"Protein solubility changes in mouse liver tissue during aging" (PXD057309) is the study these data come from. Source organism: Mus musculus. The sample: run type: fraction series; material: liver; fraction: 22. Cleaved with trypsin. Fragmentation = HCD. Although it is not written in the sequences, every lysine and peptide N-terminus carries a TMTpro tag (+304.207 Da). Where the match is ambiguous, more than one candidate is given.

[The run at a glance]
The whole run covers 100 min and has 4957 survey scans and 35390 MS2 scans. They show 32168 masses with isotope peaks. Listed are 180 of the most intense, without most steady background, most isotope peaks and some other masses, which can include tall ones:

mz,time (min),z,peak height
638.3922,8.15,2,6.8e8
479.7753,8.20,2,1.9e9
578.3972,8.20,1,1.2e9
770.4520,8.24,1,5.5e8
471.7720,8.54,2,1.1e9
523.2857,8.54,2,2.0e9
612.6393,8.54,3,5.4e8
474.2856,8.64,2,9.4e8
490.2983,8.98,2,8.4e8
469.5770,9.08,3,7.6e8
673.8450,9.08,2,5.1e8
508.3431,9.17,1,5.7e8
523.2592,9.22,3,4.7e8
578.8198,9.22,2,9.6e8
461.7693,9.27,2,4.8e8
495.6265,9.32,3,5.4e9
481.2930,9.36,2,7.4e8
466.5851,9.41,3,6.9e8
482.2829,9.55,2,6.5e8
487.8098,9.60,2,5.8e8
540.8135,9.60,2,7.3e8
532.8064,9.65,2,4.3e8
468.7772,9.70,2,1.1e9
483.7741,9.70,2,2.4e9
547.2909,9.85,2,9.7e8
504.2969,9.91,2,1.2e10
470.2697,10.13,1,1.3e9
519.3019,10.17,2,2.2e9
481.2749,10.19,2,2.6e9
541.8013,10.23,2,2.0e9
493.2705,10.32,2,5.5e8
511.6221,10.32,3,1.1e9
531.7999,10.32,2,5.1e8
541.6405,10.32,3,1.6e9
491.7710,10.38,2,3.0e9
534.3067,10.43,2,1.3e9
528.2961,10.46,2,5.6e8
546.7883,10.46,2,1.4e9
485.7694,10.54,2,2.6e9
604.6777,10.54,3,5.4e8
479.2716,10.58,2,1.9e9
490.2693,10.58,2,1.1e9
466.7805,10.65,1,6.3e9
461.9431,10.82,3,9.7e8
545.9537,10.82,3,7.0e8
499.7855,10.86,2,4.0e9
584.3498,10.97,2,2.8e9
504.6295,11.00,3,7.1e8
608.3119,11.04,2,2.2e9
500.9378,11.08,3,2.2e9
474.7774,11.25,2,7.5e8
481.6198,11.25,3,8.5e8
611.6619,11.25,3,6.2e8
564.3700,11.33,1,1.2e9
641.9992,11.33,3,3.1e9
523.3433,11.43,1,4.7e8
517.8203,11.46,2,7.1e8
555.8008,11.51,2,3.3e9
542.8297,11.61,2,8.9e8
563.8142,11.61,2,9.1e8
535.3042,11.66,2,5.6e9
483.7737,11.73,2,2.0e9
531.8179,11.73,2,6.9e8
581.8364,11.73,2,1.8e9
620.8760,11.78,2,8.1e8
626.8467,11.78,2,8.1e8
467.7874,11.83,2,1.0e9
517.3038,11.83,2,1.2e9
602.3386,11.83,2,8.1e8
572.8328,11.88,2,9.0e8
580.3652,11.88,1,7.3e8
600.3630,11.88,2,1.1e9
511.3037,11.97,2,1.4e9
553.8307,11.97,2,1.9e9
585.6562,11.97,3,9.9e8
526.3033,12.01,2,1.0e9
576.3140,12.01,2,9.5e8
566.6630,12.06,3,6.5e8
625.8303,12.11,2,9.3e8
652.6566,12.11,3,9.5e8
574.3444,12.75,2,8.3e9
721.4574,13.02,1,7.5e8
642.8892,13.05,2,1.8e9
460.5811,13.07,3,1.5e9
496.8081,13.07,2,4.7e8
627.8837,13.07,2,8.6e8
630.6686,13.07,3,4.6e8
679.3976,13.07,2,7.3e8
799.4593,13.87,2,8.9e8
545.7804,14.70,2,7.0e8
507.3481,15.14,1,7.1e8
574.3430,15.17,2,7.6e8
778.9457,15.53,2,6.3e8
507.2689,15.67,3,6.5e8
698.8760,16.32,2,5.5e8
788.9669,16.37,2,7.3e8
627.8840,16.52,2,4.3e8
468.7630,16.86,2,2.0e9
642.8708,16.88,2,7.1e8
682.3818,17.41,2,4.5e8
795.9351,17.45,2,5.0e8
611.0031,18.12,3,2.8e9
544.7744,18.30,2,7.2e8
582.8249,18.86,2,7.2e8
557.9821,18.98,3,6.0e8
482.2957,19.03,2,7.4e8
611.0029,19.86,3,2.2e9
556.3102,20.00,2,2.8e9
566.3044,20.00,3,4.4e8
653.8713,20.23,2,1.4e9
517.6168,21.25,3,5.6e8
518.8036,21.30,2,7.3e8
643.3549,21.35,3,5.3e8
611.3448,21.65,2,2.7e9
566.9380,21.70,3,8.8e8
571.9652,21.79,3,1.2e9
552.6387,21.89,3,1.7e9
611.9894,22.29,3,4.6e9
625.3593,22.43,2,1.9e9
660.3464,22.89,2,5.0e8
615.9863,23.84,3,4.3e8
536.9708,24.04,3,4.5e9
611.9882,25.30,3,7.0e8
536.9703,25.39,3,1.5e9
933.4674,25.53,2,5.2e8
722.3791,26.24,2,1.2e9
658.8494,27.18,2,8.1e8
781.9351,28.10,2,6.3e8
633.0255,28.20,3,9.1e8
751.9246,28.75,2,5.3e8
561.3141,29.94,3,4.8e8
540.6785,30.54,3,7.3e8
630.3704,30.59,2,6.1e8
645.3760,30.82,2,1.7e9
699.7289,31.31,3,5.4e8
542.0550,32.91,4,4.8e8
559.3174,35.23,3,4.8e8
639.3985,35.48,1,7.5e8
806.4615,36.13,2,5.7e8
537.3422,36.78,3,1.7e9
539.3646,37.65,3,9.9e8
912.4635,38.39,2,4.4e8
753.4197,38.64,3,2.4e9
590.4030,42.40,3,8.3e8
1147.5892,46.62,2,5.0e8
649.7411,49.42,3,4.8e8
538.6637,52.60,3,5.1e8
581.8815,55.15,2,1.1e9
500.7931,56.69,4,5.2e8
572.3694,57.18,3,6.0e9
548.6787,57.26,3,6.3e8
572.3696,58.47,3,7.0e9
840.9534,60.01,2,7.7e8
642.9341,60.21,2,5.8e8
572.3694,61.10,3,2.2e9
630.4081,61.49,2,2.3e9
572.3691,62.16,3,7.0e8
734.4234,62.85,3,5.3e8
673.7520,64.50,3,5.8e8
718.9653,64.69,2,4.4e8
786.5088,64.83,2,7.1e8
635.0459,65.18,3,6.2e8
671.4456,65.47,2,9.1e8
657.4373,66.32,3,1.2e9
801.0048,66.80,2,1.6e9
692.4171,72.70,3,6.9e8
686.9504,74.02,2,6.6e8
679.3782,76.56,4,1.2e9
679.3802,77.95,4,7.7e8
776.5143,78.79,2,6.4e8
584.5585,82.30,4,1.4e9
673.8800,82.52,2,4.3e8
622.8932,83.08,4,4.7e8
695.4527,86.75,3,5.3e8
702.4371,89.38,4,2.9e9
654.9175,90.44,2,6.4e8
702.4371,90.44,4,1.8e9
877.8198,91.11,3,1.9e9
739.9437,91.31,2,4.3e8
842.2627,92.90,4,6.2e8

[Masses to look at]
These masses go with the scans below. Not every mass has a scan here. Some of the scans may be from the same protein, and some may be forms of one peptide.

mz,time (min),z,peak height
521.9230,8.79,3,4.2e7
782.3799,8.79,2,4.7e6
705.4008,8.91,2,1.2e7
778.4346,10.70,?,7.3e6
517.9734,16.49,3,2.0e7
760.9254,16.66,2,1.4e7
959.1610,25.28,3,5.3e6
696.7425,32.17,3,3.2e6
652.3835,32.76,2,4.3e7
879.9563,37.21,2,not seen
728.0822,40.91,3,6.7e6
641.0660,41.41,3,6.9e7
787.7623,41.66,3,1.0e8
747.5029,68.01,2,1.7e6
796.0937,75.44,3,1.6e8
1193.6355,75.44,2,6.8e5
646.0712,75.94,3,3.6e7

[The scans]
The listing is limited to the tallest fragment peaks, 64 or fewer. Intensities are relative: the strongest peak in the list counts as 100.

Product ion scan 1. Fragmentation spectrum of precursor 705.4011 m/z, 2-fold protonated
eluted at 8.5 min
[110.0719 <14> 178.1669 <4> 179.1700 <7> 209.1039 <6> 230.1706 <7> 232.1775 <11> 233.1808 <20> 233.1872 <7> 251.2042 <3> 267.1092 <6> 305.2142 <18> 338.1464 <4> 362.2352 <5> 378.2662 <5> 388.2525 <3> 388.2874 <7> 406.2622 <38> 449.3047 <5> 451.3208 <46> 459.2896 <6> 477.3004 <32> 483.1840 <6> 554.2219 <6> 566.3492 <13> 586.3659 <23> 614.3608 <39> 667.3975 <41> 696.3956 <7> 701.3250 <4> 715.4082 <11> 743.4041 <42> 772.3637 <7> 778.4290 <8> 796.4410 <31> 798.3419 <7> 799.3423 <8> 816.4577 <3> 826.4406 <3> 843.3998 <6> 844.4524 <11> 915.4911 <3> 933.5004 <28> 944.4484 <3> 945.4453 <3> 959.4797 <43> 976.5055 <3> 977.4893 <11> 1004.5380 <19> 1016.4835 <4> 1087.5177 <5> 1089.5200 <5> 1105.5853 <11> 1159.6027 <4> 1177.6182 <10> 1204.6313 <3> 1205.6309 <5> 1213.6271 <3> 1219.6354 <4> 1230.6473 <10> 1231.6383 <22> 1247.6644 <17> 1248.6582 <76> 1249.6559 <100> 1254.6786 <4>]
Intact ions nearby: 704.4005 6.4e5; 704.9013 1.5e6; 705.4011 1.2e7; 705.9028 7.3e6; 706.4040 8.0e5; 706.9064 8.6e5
Leading candidate: TAHETDK
Confidence in the match: high
Source protein: Chromobox protein homolog 1 (Cbx1, P83917)
Peak assignments:
| m/z | ion |
|---|---|
| 451.3208 | y1 |
| 959.4797 | b6 |
| 743.4041 | b4 |
| 667.3975 | y3 |
| 614.3608 | b3 |
| 406.2622 | b1 |
| 477.3004 | b2 |
| 796.4410 | y4 |
| 933.5004 | y5 |
| 586.3659 | a3 |
| 1004.5380 | y6 |
| 305.2142 | intact tag |
| 110.0719 | Imm-H |
| 566.3492 | y2 |
| 715.4082 | a4 |
| 844.4524 | b5 |
| 778.4290 | y4-H2O |
| 696.3956 | precursor-H2O(2+) |
| 459.2896 | b2-H2O |
| 267.1092 | int HE |
| 483.1840 | int HETD |
| 209.1039 | int AH |
| 449.3047 | a2 |
| 378.2662 | a1 |
| 338.1464 | int AHE |
| 826.4406 | b5-H2O |
| 816.4577 | a5 |
| 915.4911 | y5-H2O |

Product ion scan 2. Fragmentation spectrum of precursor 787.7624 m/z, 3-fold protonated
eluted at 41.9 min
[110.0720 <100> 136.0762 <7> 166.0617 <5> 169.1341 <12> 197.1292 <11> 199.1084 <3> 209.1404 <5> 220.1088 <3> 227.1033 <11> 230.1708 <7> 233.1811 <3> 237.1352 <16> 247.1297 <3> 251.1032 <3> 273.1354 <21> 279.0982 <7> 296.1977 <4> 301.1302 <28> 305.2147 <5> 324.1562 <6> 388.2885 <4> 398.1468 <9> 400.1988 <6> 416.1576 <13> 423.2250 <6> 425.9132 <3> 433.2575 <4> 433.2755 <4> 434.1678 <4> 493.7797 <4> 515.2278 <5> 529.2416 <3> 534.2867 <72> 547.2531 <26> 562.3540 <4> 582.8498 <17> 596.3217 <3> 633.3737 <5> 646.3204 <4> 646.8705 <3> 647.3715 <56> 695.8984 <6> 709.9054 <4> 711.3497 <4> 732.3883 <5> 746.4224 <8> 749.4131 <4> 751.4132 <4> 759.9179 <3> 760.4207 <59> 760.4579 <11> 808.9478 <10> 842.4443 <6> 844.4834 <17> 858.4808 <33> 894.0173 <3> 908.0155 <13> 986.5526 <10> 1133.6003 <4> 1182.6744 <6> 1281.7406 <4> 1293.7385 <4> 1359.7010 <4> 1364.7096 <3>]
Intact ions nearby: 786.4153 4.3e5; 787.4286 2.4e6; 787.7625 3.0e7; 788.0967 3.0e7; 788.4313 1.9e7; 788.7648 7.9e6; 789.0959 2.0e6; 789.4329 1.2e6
Leading candidate: GGDPTKEPEPVVHYDI
Confidence in the match: high
Source protein: NADH dehydrogenase [ubiquinone] 1 beta subcomplex subunit 8, mitochondrial (Ndufb8, Q9D6J5)
Peak assignments:
| m/z | ion |
|---|---|
| 110.0720 | Imm-H |
| 534.2867 | b3 |
| 760.4207 | b9(2+) |
| 647.3715 | b7(2+) |
| 858.4808 | b11(2+) |
| 301.1302 | int HY |
| 547.2531 | y4 |
| 273.1354 | int HY-CO |
| 582.8498 | b6(2+) |
| 237.1352 | int VH |
| 908.0155 | b12(2+) |
| 416.1576 | int HYD |
| 169.1341 | int PV-CO |
| 760.4579 | int PTKE |
| 227.1033 | int EP |
| 197.1292 | int PV |
| 986.5526 | int PTKEPE |
| 808.9478 | b10(2+) |
| 136.0762 | Imm-Y |
| 279.0982 | int YD |
| 423.2250 | int PEPV |
| 842.4443 | y7 |
| 400.1988 | int VHY |
| 324.1562 | int PEP |
| 695.8984 | b8(2+) |
| 209.1404 | int VH-CO |
| 515.2278 | int VHYD |
| 732.3883 | b5 |
| 305.2147 | intact tag |
| 646.3204 | y5 |
| 751.4132 | b9-H2O(2+) |
| 562.3540 | int KE |
| 296.1977 | int PVV |
| 1293.7385 | b7 |
| 433.2575 | int PVVH |
| 711.3497 | int PVVHYD |
| 529.2416 | y4-H2O |
| 596.3217 | int PVVHY |
| 251.1032 | int YD-CO |
| 247.1297 | y2 |
| 199.1084 | int PT |

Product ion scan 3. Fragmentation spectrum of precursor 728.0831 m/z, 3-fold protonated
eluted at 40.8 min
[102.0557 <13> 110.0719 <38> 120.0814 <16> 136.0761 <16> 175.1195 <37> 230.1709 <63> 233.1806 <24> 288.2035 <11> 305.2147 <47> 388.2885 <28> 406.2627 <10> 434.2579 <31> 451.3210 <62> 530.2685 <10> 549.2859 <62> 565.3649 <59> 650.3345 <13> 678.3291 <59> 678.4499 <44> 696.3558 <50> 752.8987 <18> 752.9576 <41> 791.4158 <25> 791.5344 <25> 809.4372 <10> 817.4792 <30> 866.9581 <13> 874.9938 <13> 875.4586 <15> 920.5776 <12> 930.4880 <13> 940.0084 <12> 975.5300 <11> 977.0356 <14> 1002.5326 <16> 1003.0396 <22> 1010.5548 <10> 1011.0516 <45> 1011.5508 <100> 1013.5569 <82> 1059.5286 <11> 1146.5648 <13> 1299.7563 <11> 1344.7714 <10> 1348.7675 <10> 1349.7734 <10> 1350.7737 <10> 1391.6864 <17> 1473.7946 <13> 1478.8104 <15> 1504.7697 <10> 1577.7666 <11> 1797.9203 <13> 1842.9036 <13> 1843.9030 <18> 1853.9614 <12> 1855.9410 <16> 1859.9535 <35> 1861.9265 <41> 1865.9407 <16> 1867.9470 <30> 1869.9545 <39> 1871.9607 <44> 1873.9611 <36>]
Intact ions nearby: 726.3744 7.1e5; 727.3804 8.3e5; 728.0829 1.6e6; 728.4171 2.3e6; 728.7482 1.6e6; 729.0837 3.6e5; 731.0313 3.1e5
Leading candidate: EDEIRESVEIINK
Confidence in the match: high
Source protein: Ornithine aminotransferase, mitochondrial (Oat, P29758)
Peak assignments:
| m/z | ion |
|---|---|
| 549.2859 | b2 |
| 451.3210 | y1 |
| 565.3649 | y2 |
| 678.3291 | b3 |
| 696.3558 | b9(2+) |
| 305.2147 | intact tag |
| 678.4499 | y3 |
| 752.9576 | y10(2+) |
| 434.2579 | b1 |
| 817.4792 | y11(2+) |
| 791.5344 | y4 |
| 791.4158 | b4 |
| 752.8987 | b10(2+) |
| 1146.5648 | b7-NH3 |
| 874.9938 | y12(2+) |
| 930.4880 | b5-NH3 |
| 102.0557 | Imm-E |
| 650.3345 | a3 |
| 920.5776 | y5 |
| 1059.5286 | b6-NH3 |
| 530.2685 | b6-NH3(2+) |
| 809.4372 | b11(2+) |
| 406.2627 | a1 |

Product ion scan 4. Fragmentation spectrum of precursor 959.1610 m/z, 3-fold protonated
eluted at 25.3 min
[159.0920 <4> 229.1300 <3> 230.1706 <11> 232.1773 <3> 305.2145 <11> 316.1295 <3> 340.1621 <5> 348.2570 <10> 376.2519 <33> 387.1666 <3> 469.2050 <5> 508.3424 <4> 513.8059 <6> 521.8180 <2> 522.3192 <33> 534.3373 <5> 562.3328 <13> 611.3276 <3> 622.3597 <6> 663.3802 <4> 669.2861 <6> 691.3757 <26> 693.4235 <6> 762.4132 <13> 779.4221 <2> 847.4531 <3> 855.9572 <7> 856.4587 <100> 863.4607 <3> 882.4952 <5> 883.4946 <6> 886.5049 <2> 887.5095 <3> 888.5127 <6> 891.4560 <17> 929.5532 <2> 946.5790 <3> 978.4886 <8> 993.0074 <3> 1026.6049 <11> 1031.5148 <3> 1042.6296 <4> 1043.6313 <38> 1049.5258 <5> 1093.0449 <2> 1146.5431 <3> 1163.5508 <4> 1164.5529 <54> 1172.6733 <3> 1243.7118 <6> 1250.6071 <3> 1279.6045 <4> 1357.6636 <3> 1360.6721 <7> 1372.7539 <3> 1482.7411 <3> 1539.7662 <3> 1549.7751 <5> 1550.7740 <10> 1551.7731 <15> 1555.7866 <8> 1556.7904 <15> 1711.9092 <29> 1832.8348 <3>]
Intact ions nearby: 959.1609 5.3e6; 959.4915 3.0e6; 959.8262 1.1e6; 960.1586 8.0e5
Leading candidate: AWEAESADPGGQEAEPPRGQGK
Confidence in the match: high
Source protein: Perilipin-5 (Plin5, Q8BVZ1)
Peak assignments:
| m/z | ion |
|---|---|
| 856.4587 | y14(2+) |
| 1164.5529 | b8 |
| 1043.6313 | y7 |
| 522.3192 | y7(2+) |
| 376.2519 | b1 |
| 1711.9092 | y14 |
| 691.3757 | b3 |
| 891.4560 | b5 |
| 762.4132 | b4 |
| 562.3328 | b2 |
| 1026.6049 | y7-NH3 |
| 305.2145 | intact tag |
| 348.2570 | a1 |
| 978.4886 | b6 |
| 513.8059 | y7-NH3(2+) |
| 622.3597 | y9(2+) |
| 1243.7118 | y9 |
| 693.4235 | y4 |
| 1049.5258 | b7 |
| 340.1621 | int PGGQ |
| 469.2050 | int PGGQE |
| 534.3373 | a2 |
| 508.3424 | y2 |
| 159.0920 | Imm-W |
| 663.3802 | a3 |
| 1172.6733 | y8 |
| 316.1295 | int WE |
| 847.4531 | y14-H2O(2+) |
| 946.5790 | y6 |
| 1031.5148 | b7-H2O |
| 1372.7539 | y10 |
| 387.1666 | int WEA |
| 863.4607 | a5 |
| 1146.5431 | b8-H2O |
| 1832.8348 | b15 |
| 1250.6071 | y21(2+) |
| 993.0074 | y17(2+) |
| 929.5532 | y6-NH3 |
| 779.4221 | y12(2+) |
| 1093.0449 | y19(2+) |

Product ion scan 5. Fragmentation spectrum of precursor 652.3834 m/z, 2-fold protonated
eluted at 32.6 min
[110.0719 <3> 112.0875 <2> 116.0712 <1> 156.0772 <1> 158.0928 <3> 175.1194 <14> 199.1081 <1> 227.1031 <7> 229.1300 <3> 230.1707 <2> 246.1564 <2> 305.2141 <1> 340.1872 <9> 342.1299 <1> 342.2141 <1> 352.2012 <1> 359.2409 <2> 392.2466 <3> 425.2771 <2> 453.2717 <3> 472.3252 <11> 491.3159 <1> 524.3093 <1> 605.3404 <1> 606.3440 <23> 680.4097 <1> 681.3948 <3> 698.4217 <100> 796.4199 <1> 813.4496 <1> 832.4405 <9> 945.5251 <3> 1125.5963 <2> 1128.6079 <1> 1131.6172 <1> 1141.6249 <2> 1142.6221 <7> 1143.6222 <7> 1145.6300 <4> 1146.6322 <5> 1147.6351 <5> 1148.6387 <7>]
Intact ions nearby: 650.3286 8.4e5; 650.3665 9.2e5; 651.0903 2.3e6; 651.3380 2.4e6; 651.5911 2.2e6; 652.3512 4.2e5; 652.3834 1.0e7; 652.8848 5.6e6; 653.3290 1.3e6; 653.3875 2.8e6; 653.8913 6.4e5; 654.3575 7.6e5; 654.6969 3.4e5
Leading candidate: SVDPEIIAR
Confidence in the match: high
Source protein: ATP-dependent zinc metalloprotease YME1L1 (Yme1l1, O88967)
Peak assignments:
| m/z | ion |
|---|---|
| 698.4217 | y6 |
| 606.3440 | b3 |
| 175.1194 | y1 |
| 472.3252 | y4 |
| 832.4405 | b5 |
| 340.1872 | int PEI |
| 227.1031 | int PE |
| 681.3948 | y6-NH3 |
| 392.2466 | b1 |
| 453.2717 | int PEII |
| 229.1300 | y2-NH3 |
| 945.5251 | b6 |
| 158.0928 | y1-NH3 |
| 246.1564 | y2 |
| 359.2409 | y3 |
| 112.0875 | Imm-R-NH3 |
| 342.1299 | int DPE |
| 199.1081 | int PE-CO |
| 680.4097 | y6-H2O |
| 342.2141 | y3-NH3 |
| 524.3093 | int PEIIA |
| 491.3159 | b2 |
| 305.2141 | intact tag |
| 813.4496 | y7 |
| 796.4199 | y7-NH3 |

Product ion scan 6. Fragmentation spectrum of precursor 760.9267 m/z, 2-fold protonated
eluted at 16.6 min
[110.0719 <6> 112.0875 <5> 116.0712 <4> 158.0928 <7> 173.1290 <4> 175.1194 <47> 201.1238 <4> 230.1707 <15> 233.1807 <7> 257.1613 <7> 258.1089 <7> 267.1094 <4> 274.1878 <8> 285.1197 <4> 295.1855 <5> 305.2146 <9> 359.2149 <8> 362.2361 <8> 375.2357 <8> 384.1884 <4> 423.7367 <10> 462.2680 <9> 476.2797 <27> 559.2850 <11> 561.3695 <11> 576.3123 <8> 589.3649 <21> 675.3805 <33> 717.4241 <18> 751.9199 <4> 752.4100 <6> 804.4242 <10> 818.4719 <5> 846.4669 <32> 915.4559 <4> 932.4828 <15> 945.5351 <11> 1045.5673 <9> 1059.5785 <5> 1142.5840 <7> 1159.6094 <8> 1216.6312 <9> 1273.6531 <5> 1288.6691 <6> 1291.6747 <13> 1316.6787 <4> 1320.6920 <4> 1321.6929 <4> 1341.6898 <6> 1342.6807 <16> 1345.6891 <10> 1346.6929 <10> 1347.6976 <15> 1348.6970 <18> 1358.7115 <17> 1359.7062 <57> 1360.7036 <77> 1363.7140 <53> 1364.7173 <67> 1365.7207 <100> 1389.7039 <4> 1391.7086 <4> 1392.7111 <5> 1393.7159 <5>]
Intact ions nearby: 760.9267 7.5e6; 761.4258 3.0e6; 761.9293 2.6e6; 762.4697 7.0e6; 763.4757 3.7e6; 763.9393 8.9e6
Leading candidate: GNIQEVNSTVR
Confidence in the match: high
Source protein: Interferon inducible GTPase 1C (Iigp1c, Q3UED7)
Peak assignments:
| m/z | ion |
|---|---|
| 175.1194 | y1 |
| 675.3805 | y6 |
| 846.4669 | b5 |
| 476.2797 | b2 |
| 589.3649 | b3 |
| 717.4241 | b4 |
| 932.4828 | y8 |
| 945.5351 | b6 |
| 561.3695 | a3 |
| 559.2850 | y5-NH3 |
| 804.4242 | y7 |
| 1045.5673 | y9 |
| 462.2680 | y4 |
| 305.2146 | intact tag |
| 362.2361 | b1 |
| 576.3123 | y5 |
| 1159.6094 | y10 |
| 274.1878 | y2 |
| 375.2357 | y3 |
| 158.0928 | y1-NH3 |
| 257.1613 | y2-NH3 |
| 1142.5840 | y10-NH3 |
| 752.4100 | precursor-NH3(2+) |
| 1059.5785 | b7 |
| 112.0875 | Imm-R-NH3 |
| 818.4719 | a5 |
| 915.4559 | y8-NH3 |
| 751.9199 | precursor-H2O(2+) |

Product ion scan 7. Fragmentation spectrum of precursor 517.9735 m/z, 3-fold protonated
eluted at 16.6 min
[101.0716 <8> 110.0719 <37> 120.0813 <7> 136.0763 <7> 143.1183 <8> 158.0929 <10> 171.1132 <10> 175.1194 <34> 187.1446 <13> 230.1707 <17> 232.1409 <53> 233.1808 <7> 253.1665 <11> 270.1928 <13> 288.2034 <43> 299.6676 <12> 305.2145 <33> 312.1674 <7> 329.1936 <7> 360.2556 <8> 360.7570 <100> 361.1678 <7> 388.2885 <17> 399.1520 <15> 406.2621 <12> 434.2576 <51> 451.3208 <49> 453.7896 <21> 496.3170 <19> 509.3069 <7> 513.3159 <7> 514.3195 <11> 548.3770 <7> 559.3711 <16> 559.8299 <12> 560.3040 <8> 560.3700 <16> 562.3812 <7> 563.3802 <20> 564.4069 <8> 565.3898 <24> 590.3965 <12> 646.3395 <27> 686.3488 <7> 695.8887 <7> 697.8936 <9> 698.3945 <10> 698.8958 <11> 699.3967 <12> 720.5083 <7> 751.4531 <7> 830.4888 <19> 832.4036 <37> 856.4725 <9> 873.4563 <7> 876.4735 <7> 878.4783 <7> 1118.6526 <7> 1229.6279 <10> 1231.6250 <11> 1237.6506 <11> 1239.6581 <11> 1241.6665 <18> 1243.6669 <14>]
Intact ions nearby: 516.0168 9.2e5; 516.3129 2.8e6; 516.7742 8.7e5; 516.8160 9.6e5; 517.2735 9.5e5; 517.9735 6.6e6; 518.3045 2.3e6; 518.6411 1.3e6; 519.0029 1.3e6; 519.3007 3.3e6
Leading candidate: EPDADIRK
Confidence in the match: fairly high
Source protein: Protein HGH1 homolog (Hgh1, Q8C3I8)
Peak assignments:
| m/z | ion |
|---|---|
| 360.7570 | y3(2+) |
| 434.2576 | b1 |
| 451.3208 | y1 |
| 832.4036 | b5 |
| 305.2145 | intact tag |
| 646.3395 | b3 |
| 453.7896 | y5(2+) |
| 399.1520 | int PDAD |
| 590.3965 | y2-NH3 |
| 559.8299 | y7(2+) |
| 406.2621 | a1 |
| 720.5083 | y3 |
| 1118.6526 | y7 |

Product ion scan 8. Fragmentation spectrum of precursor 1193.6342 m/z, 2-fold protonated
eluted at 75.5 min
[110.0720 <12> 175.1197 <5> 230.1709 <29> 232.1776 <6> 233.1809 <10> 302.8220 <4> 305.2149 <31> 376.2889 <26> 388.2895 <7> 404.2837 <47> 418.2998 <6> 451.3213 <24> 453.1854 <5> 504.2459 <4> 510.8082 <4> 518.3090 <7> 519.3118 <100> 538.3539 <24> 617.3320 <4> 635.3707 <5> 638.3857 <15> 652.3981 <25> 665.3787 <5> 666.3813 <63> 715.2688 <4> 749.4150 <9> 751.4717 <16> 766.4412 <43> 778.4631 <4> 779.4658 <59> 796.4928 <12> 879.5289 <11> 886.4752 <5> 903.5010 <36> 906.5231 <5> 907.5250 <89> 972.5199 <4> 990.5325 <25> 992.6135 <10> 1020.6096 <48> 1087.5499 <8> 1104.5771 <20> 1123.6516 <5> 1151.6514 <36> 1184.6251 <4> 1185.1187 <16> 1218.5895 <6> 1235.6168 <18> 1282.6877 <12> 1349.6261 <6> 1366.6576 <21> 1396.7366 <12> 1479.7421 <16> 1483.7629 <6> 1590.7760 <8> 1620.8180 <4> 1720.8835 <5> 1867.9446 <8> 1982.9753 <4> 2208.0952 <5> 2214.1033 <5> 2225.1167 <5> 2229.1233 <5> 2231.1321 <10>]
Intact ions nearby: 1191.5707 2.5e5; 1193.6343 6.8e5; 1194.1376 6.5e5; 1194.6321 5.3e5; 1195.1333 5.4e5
Leading candidate: VDFLQLMMNSHNNSK
Confidence in the match: high
Source protein: Cytochrome P450 3A11 (Cyp3a11, Q64459)
Peak assignments:
| m/z | ion |
|---|---|
| 519.3118 | b2 |
| 907.5250 | b5 |
| 666.3813 | b3 |
| 779.4658 | b4 |
| 1020.6096 | b6 |
| 404.2837 | b1 |
| 766.4412 | y4 |
| 903.5010 | y5 |
| 1151.6514 | b7 |
| 305.2149 | intact tag |
| 376.2889 | a1 |
| 652.3981 | y3 |
| 990.5325 | y6 |
| 538.3539 | y2 |
| 451.3213 | y1 |
| 1366.6576 | y9 |
| 1104.5771 | y7 |
| 1235.6168 | y8 |
| 1479.7421 | y10 |
| 1185.1187 | precursor-NH3(2+) |
| 751.4717 | a4 |
| 638.3857 | a3 |
| 1282.6877 | b8 |
| 1396.7366 | b9 |
| 110.0720 | Imm-H |
| 879.5289 | a5 |
| 992.6135 | a6 |
| 749.4150 | y4-NH3 |
| 1590.7760 | y11-NH3 |
| 1867.9446 | y13 |
| 1087.5499 | y7-NH3 |
| 1349.6261 | y9-NH3 |
| 1218.5895 | y8-NH3 |
| 1483.7629 | b10 |
| 1720.8835 | y12 |
| 886.4752 | y5-NH3 |
| 1123.6516 | a7 |
| 453.1854 | int NSHN |
| 635.3707 | y3-NH3 |
| 1982.9753 | y14 |
| 972.5199 | y6-H2O |
| 504.2459 | int DFLQ |
| 1620.8180 | b11 |
| 1184.6251 | precursor-H2O(2+) |

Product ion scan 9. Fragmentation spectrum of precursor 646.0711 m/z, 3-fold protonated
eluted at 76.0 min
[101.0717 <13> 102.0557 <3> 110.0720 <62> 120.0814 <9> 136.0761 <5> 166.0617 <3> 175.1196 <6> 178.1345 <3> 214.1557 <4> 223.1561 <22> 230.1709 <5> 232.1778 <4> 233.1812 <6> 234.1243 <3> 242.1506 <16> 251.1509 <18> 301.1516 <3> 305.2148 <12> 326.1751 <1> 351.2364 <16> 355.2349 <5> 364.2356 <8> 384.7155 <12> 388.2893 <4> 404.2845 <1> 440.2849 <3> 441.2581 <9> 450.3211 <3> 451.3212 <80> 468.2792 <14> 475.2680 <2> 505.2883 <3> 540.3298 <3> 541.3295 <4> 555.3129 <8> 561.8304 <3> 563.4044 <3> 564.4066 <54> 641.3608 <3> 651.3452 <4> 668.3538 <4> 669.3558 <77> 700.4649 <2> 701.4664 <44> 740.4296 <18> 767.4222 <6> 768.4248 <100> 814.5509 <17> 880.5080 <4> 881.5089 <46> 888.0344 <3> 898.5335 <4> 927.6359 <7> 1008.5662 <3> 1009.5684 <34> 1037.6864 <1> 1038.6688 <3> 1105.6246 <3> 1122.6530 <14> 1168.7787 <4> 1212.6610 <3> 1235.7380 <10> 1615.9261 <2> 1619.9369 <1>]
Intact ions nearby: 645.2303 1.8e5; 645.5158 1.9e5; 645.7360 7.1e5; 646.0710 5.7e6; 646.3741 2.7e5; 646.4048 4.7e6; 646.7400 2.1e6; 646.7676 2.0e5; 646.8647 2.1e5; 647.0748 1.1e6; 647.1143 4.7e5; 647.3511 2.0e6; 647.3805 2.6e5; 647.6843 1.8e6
Leading candidate: YSNVIQLLHIK
Confidence in the match: high
Source protein: Inositol 1,4,5-trisphosphate-gated calcium channel ITPR2 (Itpr2, Q9Z329)
Peak assignments:
| m/z | ion |
|---|---|
| 768.4248 | b4 |
| 451.3212 | y1 |
| 669.3558 | b3 |
| 110.0720 | Imm-H |
| 564.4066 | y2 |
| 881.5089 | b5 |
| 701.4664 | y3 |
| 1009.5684 | b6 |
| 223.1561 | int LH-CO |
| 251.1509 | int LH |
| 740.4296 | a4 |
| 814.5509 | y4 |
| 242.1506 | int IQ |
| 351.2364 | y3(2+) |
| 468.2792 | b1 |
| 1122.6530 | b7 |
| 101.0717 | Imm-Q |
| 305.2148 | intact tag |
| 1235.7380 | b8 |
| 555.3129 | b2 |
| 364.2356 | int LLH |
| 927.6359 | y5 |
| 355.2349 | int IQL |
| 136.0761 | Imm-Y |
| 651.3452 | b3-H2O |
| 214.1557 | int IQ-CO |
| 1168.7787 | y7 |
| 641.3608 | a3 |
| 1038.6688 | y6-NH3 |
| 440.2849 | a1 |
| 1105.6246 | b7-NH3 |
| 301.1516 | int SNV |

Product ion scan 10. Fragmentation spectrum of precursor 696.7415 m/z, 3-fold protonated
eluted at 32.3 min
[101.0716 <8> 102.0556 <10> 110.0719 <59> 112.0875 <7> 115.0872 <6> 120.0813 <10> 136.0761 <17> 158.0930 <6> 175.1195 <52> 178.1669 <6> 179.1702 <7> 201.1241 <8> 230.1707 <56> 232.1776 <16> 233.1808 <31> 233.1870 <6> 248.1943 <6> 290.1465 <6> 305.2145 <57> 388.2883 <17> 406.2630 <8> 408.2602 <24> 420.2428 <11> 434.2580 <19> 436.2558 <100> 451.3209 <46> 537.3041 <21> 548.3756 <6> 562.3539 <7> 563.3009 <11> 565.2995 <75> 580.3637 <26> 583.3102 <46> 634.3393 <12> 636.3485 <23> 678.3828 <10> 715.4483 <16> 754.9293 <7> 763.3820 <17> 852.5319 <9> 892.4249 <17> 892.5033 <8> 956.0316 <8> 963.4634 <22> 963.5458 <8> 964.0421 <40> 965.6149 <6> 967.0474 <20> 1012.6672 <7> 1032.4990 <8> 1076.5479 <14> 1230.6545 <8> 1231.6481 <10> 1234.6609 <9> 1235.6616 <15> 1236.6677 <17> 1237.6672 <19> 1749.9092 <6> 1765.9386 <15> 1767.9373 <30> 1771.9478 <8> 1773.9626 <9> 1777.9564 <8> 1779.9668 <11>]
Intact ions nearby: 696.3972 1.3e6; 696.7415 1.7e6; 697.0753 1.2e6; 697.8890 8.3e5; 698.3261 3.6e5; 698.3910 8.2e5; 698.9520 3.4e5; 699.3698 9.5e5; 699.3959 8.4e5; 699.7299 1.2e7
Leading candidate: EEAEEALKEK
Confidence in the match: high
Source protein: Serrate RNA effector molecule homolog (Srrt, Q99MR6)
Peak assignments:
| m/z | ion |
|---|---|
| 305.2145 | intact tag |
| 451.3209 | y1 |
| 580.3637 | y2 |
| 963.4634 | b6 |
| 434.2580 | b1 |
| 763.3820 | b4 |
| 892.4249 | b5 |
| 1076.5479 | b7 |
| 634.3393 | b3 |
| 563.3009 | b2 |
| 102.0556 | Imm-E |
| 406.2630 | a1 |
| 754.9293 | b8(2+) |
| 562.3539 | y2-H2O |
| 1012.6672 | y3 |

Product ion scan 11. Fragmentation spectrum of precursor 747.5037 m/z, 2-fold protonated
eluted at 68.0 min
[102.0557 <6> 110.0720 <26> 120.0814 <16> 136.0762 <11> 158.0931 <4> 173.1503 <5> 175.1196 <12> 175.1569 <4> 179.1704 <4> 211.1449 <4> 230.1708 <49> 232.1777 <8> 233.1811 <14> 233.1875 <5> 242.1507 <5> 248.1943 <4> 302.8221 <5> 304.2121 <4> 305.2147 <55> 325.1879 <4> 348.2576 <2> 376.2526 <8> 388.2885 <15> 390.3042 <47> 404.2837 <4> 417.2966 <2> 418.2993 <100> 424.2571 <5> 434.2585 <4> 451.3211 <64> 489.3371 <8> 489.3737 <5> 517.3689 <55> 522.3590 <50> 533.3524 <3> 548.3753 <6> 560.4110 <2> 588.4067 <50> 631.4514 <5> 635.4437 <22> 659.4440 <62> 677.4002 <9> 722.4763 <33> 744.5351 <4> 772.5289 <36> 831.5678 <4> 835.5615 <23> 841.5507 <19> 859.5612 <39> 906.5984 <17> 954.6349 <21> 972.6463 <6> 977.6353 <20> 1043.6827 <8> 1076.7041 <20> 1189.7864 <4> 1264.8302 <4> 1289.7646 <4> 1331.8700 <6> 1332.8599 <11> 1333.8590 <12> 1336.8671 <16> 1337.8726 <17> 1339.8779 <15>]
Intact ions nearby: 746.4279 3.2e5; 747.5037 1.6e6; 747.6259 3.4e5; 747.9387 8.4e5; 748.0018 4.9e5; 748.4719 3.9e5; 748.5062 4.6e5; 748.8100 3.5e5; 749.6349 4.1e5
Leading candidate: IVAALSIAK
Confidence in the match: high
Source protein: Proteoglycan 4 (Prg4, Q9JM99)
Peak assignments:
| m/z | ion |
|---|---|
| 418.2993 | b1 |
| 451.3211 | y1 |
| 659.4440 | b4 |
| 305.2147 | intact tag |
| 517.3689 | b2 |
| 522.3590 | y2 |
| 588.4067 | b3 |
| 390.3042 | a1 |
| 859.5612 | b6 |
| 772.5289 | b5 |
| 722.4763 | y4 |
| 835.5615 | y5 |
| 635.4437 | y3 |
| 954.6349 | b7-H2O |
| 1076.7041 | y8 |
| 977.6353 | y7 |
| 841.5507 | b6-H2O |
| 906.5984 | y6 |
| 1043.6827 | b8 |
| 972.6463 | b7 |
| 489.3737 | a2 |
| 631.4514 | a4 |
| 242.1507 | int VAA |
| 831.5678 | a6 |
| 744.5351 | a5 |
| 560.4110 | a3 |

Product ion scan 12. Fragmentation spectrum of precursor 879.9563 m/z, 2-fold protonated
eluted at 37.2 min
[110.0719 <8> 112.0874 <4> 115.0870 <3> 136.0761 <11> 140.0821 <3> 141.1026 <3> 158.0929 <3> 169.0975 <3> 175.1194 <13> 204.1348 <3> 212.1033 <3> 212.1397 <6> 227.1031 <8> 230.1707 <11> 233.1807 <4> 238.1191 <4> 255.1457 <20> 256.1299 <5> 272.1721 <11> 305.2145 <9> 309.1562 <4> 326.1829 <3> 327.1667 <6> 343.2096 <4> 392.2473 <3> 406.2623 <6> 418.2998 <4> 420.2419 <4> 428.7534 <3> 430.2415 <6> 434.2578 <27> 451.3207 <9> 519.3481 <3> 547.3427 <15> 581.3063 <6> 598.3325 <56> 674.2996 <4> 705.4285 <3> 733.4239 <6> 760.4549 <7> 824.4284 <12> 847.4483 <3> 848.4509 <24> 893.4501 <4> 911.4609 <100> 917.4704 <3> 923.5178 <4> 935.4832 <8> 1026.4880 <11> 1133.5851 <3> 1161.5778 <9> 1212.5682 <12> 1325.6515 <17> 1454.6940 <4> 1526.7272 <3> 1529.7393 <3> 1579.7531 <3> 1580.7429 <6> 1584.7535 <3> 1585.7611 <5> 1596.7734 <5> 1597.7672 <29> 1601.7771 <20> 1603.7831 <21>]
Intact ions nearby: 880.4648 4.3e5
Leading candidate: ELWDSPEPASAPR
Confidence in the match: high
Source protein: FH1/FH2 domain-containing protein 1 (Fhod1, Q6P9Q4)
Peak assignments:
| m/z | ion |
|---|---|
| 911.4609 | y9 |
| 598.3325 | y6 |
| 434.2578 | b1 |
| 848.4509 | b4 |
| 255.1457 | y2-NH3 |
| 1325.6515 | y12 |
| 547.3427 | b2 |
| 175.1194 | y1 |
| 1212.5682 | y11 |
| 824.4284 | y8 |
| 1026.4880 | y10 |
| 272.1721 | y2 |
| 1161.5778 | b7 |
| 305.2145 | intact tag |
| 935.4832 | b5 |
| 227.1031 | int PE |
| 406.2623 | a1 |
| 327.1667 | int PASA |
| 581.3063 | y6-NH3 |
| 733.4239 | b3 |
| 430.2415 | y4 |
| 256.1299 | int PAS |
| 893.4501 | y9-H2O |
| 343.2096 | y3 |
| 238.1191 | int PAS-H2O |
| 112.0874 | Imm-R-NH3 |
| 141.1026 | int PA-CO |
| 519.3481 | a2 |
| 169.0975 | int PA |
| 917.4704 | b5-H2O |
| 326.1829 | y3-NH3 |
| 1133.5851 | a7 |
| 705.4285 | a3 |
| 158.0929 | y1-NH3 |

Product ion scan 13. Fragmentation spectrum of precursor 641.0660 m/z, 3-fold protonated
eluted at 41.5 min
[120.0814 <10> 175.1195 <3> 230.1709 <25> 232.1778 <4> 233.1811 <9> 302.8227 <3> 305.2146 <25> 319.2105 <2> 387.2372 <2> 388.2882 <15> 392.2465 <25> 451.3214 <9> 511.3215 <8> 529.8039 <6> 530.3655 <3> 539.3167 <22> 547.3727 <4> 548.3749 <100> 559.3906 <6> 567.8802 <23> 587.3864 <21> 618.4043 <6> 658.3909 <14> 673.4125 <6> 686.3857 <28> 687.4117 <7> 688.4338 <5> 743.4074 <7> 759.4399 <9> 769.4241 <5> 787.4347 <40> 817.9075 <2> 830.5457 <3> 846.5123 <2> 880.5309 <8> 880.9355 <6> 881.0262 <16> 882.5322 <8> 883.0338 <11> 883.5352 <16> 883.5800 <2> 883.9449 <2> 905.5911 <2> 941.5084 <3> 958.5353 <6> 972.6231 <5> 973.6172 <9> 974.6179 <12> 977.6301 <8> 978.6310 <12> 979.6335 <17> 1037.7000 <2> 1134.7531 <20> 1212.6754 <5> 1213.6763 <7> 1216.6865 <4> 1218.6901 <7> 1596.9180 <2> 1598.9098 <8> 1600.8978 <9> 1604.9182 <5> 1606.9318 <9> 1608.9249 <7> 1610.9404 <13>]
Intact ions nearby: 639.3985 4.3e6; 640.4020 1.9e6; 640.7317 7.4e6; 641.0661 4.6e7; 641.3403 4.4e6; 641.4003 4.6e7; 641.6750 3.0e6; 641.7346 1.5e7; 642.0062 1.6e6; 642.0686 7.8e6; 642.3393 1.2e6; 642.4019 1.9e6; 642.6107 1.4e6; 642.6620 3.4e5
Leading candidate: SFFTPGKPK
Confidence in the match: high
Source protein: Sister chromatid cohesion protein PDS5 homolog B (Pds5b, Q4VA53)
Peak assignments:
| m/z | ion |
|---|---|
| 548.3749 | y2 |
| 787.4347 | b4 |
| 686.3857 | b3 |
| 392.2465 | b1 |
| 305.2146 | intact tag |
| 567.8802 | y5(2+) |
| 539.3167 | b2 |
| 587.3864 | int PGK |
| 1134.7531 | y5 |
| 658.3909 | a3 |
| 120.0814 | Imm-F |
| 451.3214 | y1 |
| 759.4399 | a4 |
| 511.3215 | a2 |
| 687.4117 | b7(2+) |
| 618.4043 | y6(2+) |
| 769.4241 | b4-H2O |
| 688.4338 | int TPGK |
| 530.3655 | y2-H2O |
| 941.5084 | b6 |
| 1037.7000 | y4 |

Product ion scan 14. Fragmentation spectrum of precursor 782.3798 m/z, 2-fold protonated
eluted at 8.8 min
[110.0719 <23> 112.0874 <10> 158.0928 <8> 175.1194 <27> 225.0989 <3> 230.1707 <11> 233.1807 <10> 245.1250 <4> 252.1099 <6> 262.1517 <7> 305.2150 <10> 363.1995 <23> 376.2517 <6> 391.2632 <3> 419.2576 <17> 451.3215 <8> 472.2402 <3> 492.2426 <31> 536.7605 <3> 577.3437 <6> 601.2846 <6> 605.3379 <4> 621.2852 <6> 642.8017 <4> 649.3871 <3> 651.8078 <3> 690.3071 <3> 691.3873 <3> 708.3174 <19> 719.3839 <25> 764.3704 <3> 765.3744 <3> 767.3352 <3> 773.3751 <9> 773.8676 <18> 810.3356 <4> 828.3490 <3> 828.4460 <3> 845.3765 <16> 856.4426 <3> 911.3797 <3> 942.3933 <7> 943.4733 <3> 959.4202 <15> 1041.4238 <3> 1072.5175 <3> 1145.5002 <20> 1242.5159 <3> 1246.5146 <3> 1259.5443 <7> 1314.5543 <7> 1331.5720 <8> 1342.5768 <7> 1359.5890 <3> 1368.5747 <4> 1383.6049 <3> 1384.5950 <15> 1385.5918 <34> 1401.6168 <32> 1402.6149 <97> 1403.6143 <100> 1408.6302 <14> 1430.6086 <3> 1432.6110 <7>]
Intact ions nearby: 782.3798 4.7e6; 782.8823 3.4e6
Leading candidate: NWNHSEETSR
Confidence in the match: high
Source protein: Vinexin (Sorbs3, Q9R1Z8)
Peak assignments:
| m/z | ion |
|---|---|
| 492.2426 | y4 |
| 175.1194 | y1 |
| 719.3839 | b3 |
| 363.1995 | y3 |
| 110.0719 | Imm-H |
| 1145.5002 | y9 |
| 708.3174 | y6 |
| 773.8676 | precursor-NH3(2+) |
| 419.2576 | b1 |
| 845.3765 | y7 |
| 959.4202 | y8 |
| 112.0874 | Imm-R-NH3 |
| 305.2150 | intact tag |
| 773.3751 | precursor-H2O(2+) |
| 158.0928 | y1-NH3 |
| 262.1517 | y2 |
| 942.3933 | y8-NH3 |
| 577.3437 | a2 |
| 601.2846 | b7(2+) |
| 252.1099 | int NH |
| 621.2852 | y5 |
| 605.3379 | b2 |
| 245.1250 | y2-NH3 |
| 642.8017 | b8-H2O(2+) |
| 690.3071 | y6-H2O |
| 391.2632 | a1 |
| 828.4460 | a4 |
| 828.3490 | y7-NH3 |
| 856.4426 | b4 |
| 1072.5175 | b6 |
| 472.2402 | b5(2+) |
| 225.0989 | int HS |
| 691.3873 | a3 |
| 651.8078 | b8(2+) |
| 536.7605 | b6(2+) |
| 943.4733 | b5 |

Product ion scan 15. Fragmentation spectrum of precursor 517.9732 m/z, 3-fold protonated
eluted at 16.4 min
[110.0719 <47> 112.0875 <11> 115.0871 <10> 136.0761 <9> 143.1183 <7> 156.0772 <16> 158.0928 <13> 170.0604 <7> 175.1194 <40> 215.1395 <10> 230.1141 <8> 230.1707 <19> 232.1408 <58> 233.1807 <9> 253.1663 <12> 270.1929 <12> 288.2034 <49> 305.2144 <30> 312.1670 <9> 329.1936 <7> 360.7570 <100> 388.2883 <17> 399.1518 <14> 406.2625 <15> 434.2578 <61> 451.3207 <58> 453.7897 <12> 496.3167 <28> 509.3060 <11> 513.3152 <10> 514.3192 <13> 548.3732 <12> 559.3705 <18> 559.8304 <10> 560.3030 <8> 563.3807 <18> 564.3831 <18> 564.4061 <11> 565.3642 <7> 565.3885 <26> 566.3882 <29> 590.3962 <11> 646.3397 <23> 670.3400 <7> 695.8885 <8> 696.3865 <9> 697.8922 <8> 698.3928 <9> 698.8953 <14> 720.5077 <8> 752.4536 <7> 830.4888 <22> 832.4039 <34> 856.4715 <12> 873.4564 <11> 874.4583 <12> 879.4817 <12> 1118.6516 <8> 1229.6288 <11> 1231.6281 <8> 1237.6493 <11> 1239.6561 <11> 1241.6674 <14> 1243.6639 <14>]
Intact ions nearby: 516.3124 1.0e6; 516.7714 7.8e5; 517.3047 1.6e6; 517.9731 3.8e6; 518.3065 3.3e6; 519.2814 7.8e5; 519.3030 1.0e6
The same precursor as scan 7 and at about the same time. Shared peaks include scan 7's b3, b5, y1, y3, y3(2+), y5(2+), y7 and y7(2+).
Leading candidate: EPDADIRK
Confidence in the match: fairly high
Source protein: Protein HGH1 homolog (Hgh1, Q8C3I8)
Peak assignments:
| m/z | ion |
|---|---|
| 360.7570 | y3(2+) |
| 434.2578 | b1 |
| 451.3207 | y1 |
| 832.4039 | b5 |
| 305.2144 | intact tag |
| 646.3397 | b3 |
| 406.2625 | a1 |
| 399.1518 | int PDAD |
| 453.7897 | y5(2+) |
| 590.3962 | y2-NH3 |
| 112.0875 | Imm-R-NH3 |
| 559.8304 | y7(2+) |
| 1118.6516 | y7 |
| 720.5077 | y3 |

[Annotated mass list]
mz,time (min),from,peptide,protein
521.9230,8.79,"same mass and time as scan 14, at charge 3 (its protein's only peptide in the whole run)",NWNHSEETSR,Sorbs3 (rests on one peptide)
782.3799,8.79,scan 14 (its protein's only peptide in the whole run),NWNHSEETSR,Sorbs3 (rests on one peptide)
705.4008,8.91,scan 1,TAHETDK,Cbx1
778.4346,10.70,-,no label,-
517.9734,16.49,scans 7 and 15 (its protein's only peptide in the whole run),EPDADIRK,Hgh1 (rests on one peptide)
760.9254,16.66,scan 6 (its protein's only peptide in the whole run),GNIQEVNSTVR,Iigp1c (rests on one peptide)
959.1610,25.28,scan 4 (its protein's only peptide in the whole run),AWEAESADPGGQEAEPPRGQGK,Plin5 (rests on one peptide)
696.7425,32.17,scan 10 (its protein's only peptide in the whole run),EEAEEALKEK,Srrt (rests on one peptide)
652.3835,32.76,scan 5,SVDPEIIAR,Yme1l1
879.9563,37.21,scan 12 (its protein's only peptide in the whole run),ELWDSPEPASAPR,Fhod1 (rests on one peptide)
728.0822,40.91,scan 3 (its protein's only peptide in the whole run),EDEIRESVEIINK,Oat (rests on one peptide)
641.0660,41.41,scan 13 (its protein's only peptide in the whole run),SFFTPGKPK,Pds5b (rests on one peptide)
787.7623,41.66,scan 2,GGDPTKEPEPVVHYDI,Ndufb8
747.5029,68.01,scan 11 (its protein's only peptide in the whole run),IVAALSIAK,Prg4 (rests on one peptide)
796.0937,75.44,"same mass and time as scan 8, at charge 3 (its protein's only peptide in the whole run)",VDFLQLMMNSHNNSK,Cyp3a11 (rests on one peptide)
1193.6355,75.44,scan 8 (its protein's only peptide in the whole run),VDFLQLMMNSHNNSK,Cyp3a11 (rests on one peptide)
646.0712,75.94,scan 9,YSNVIQLLHIK,Itpr2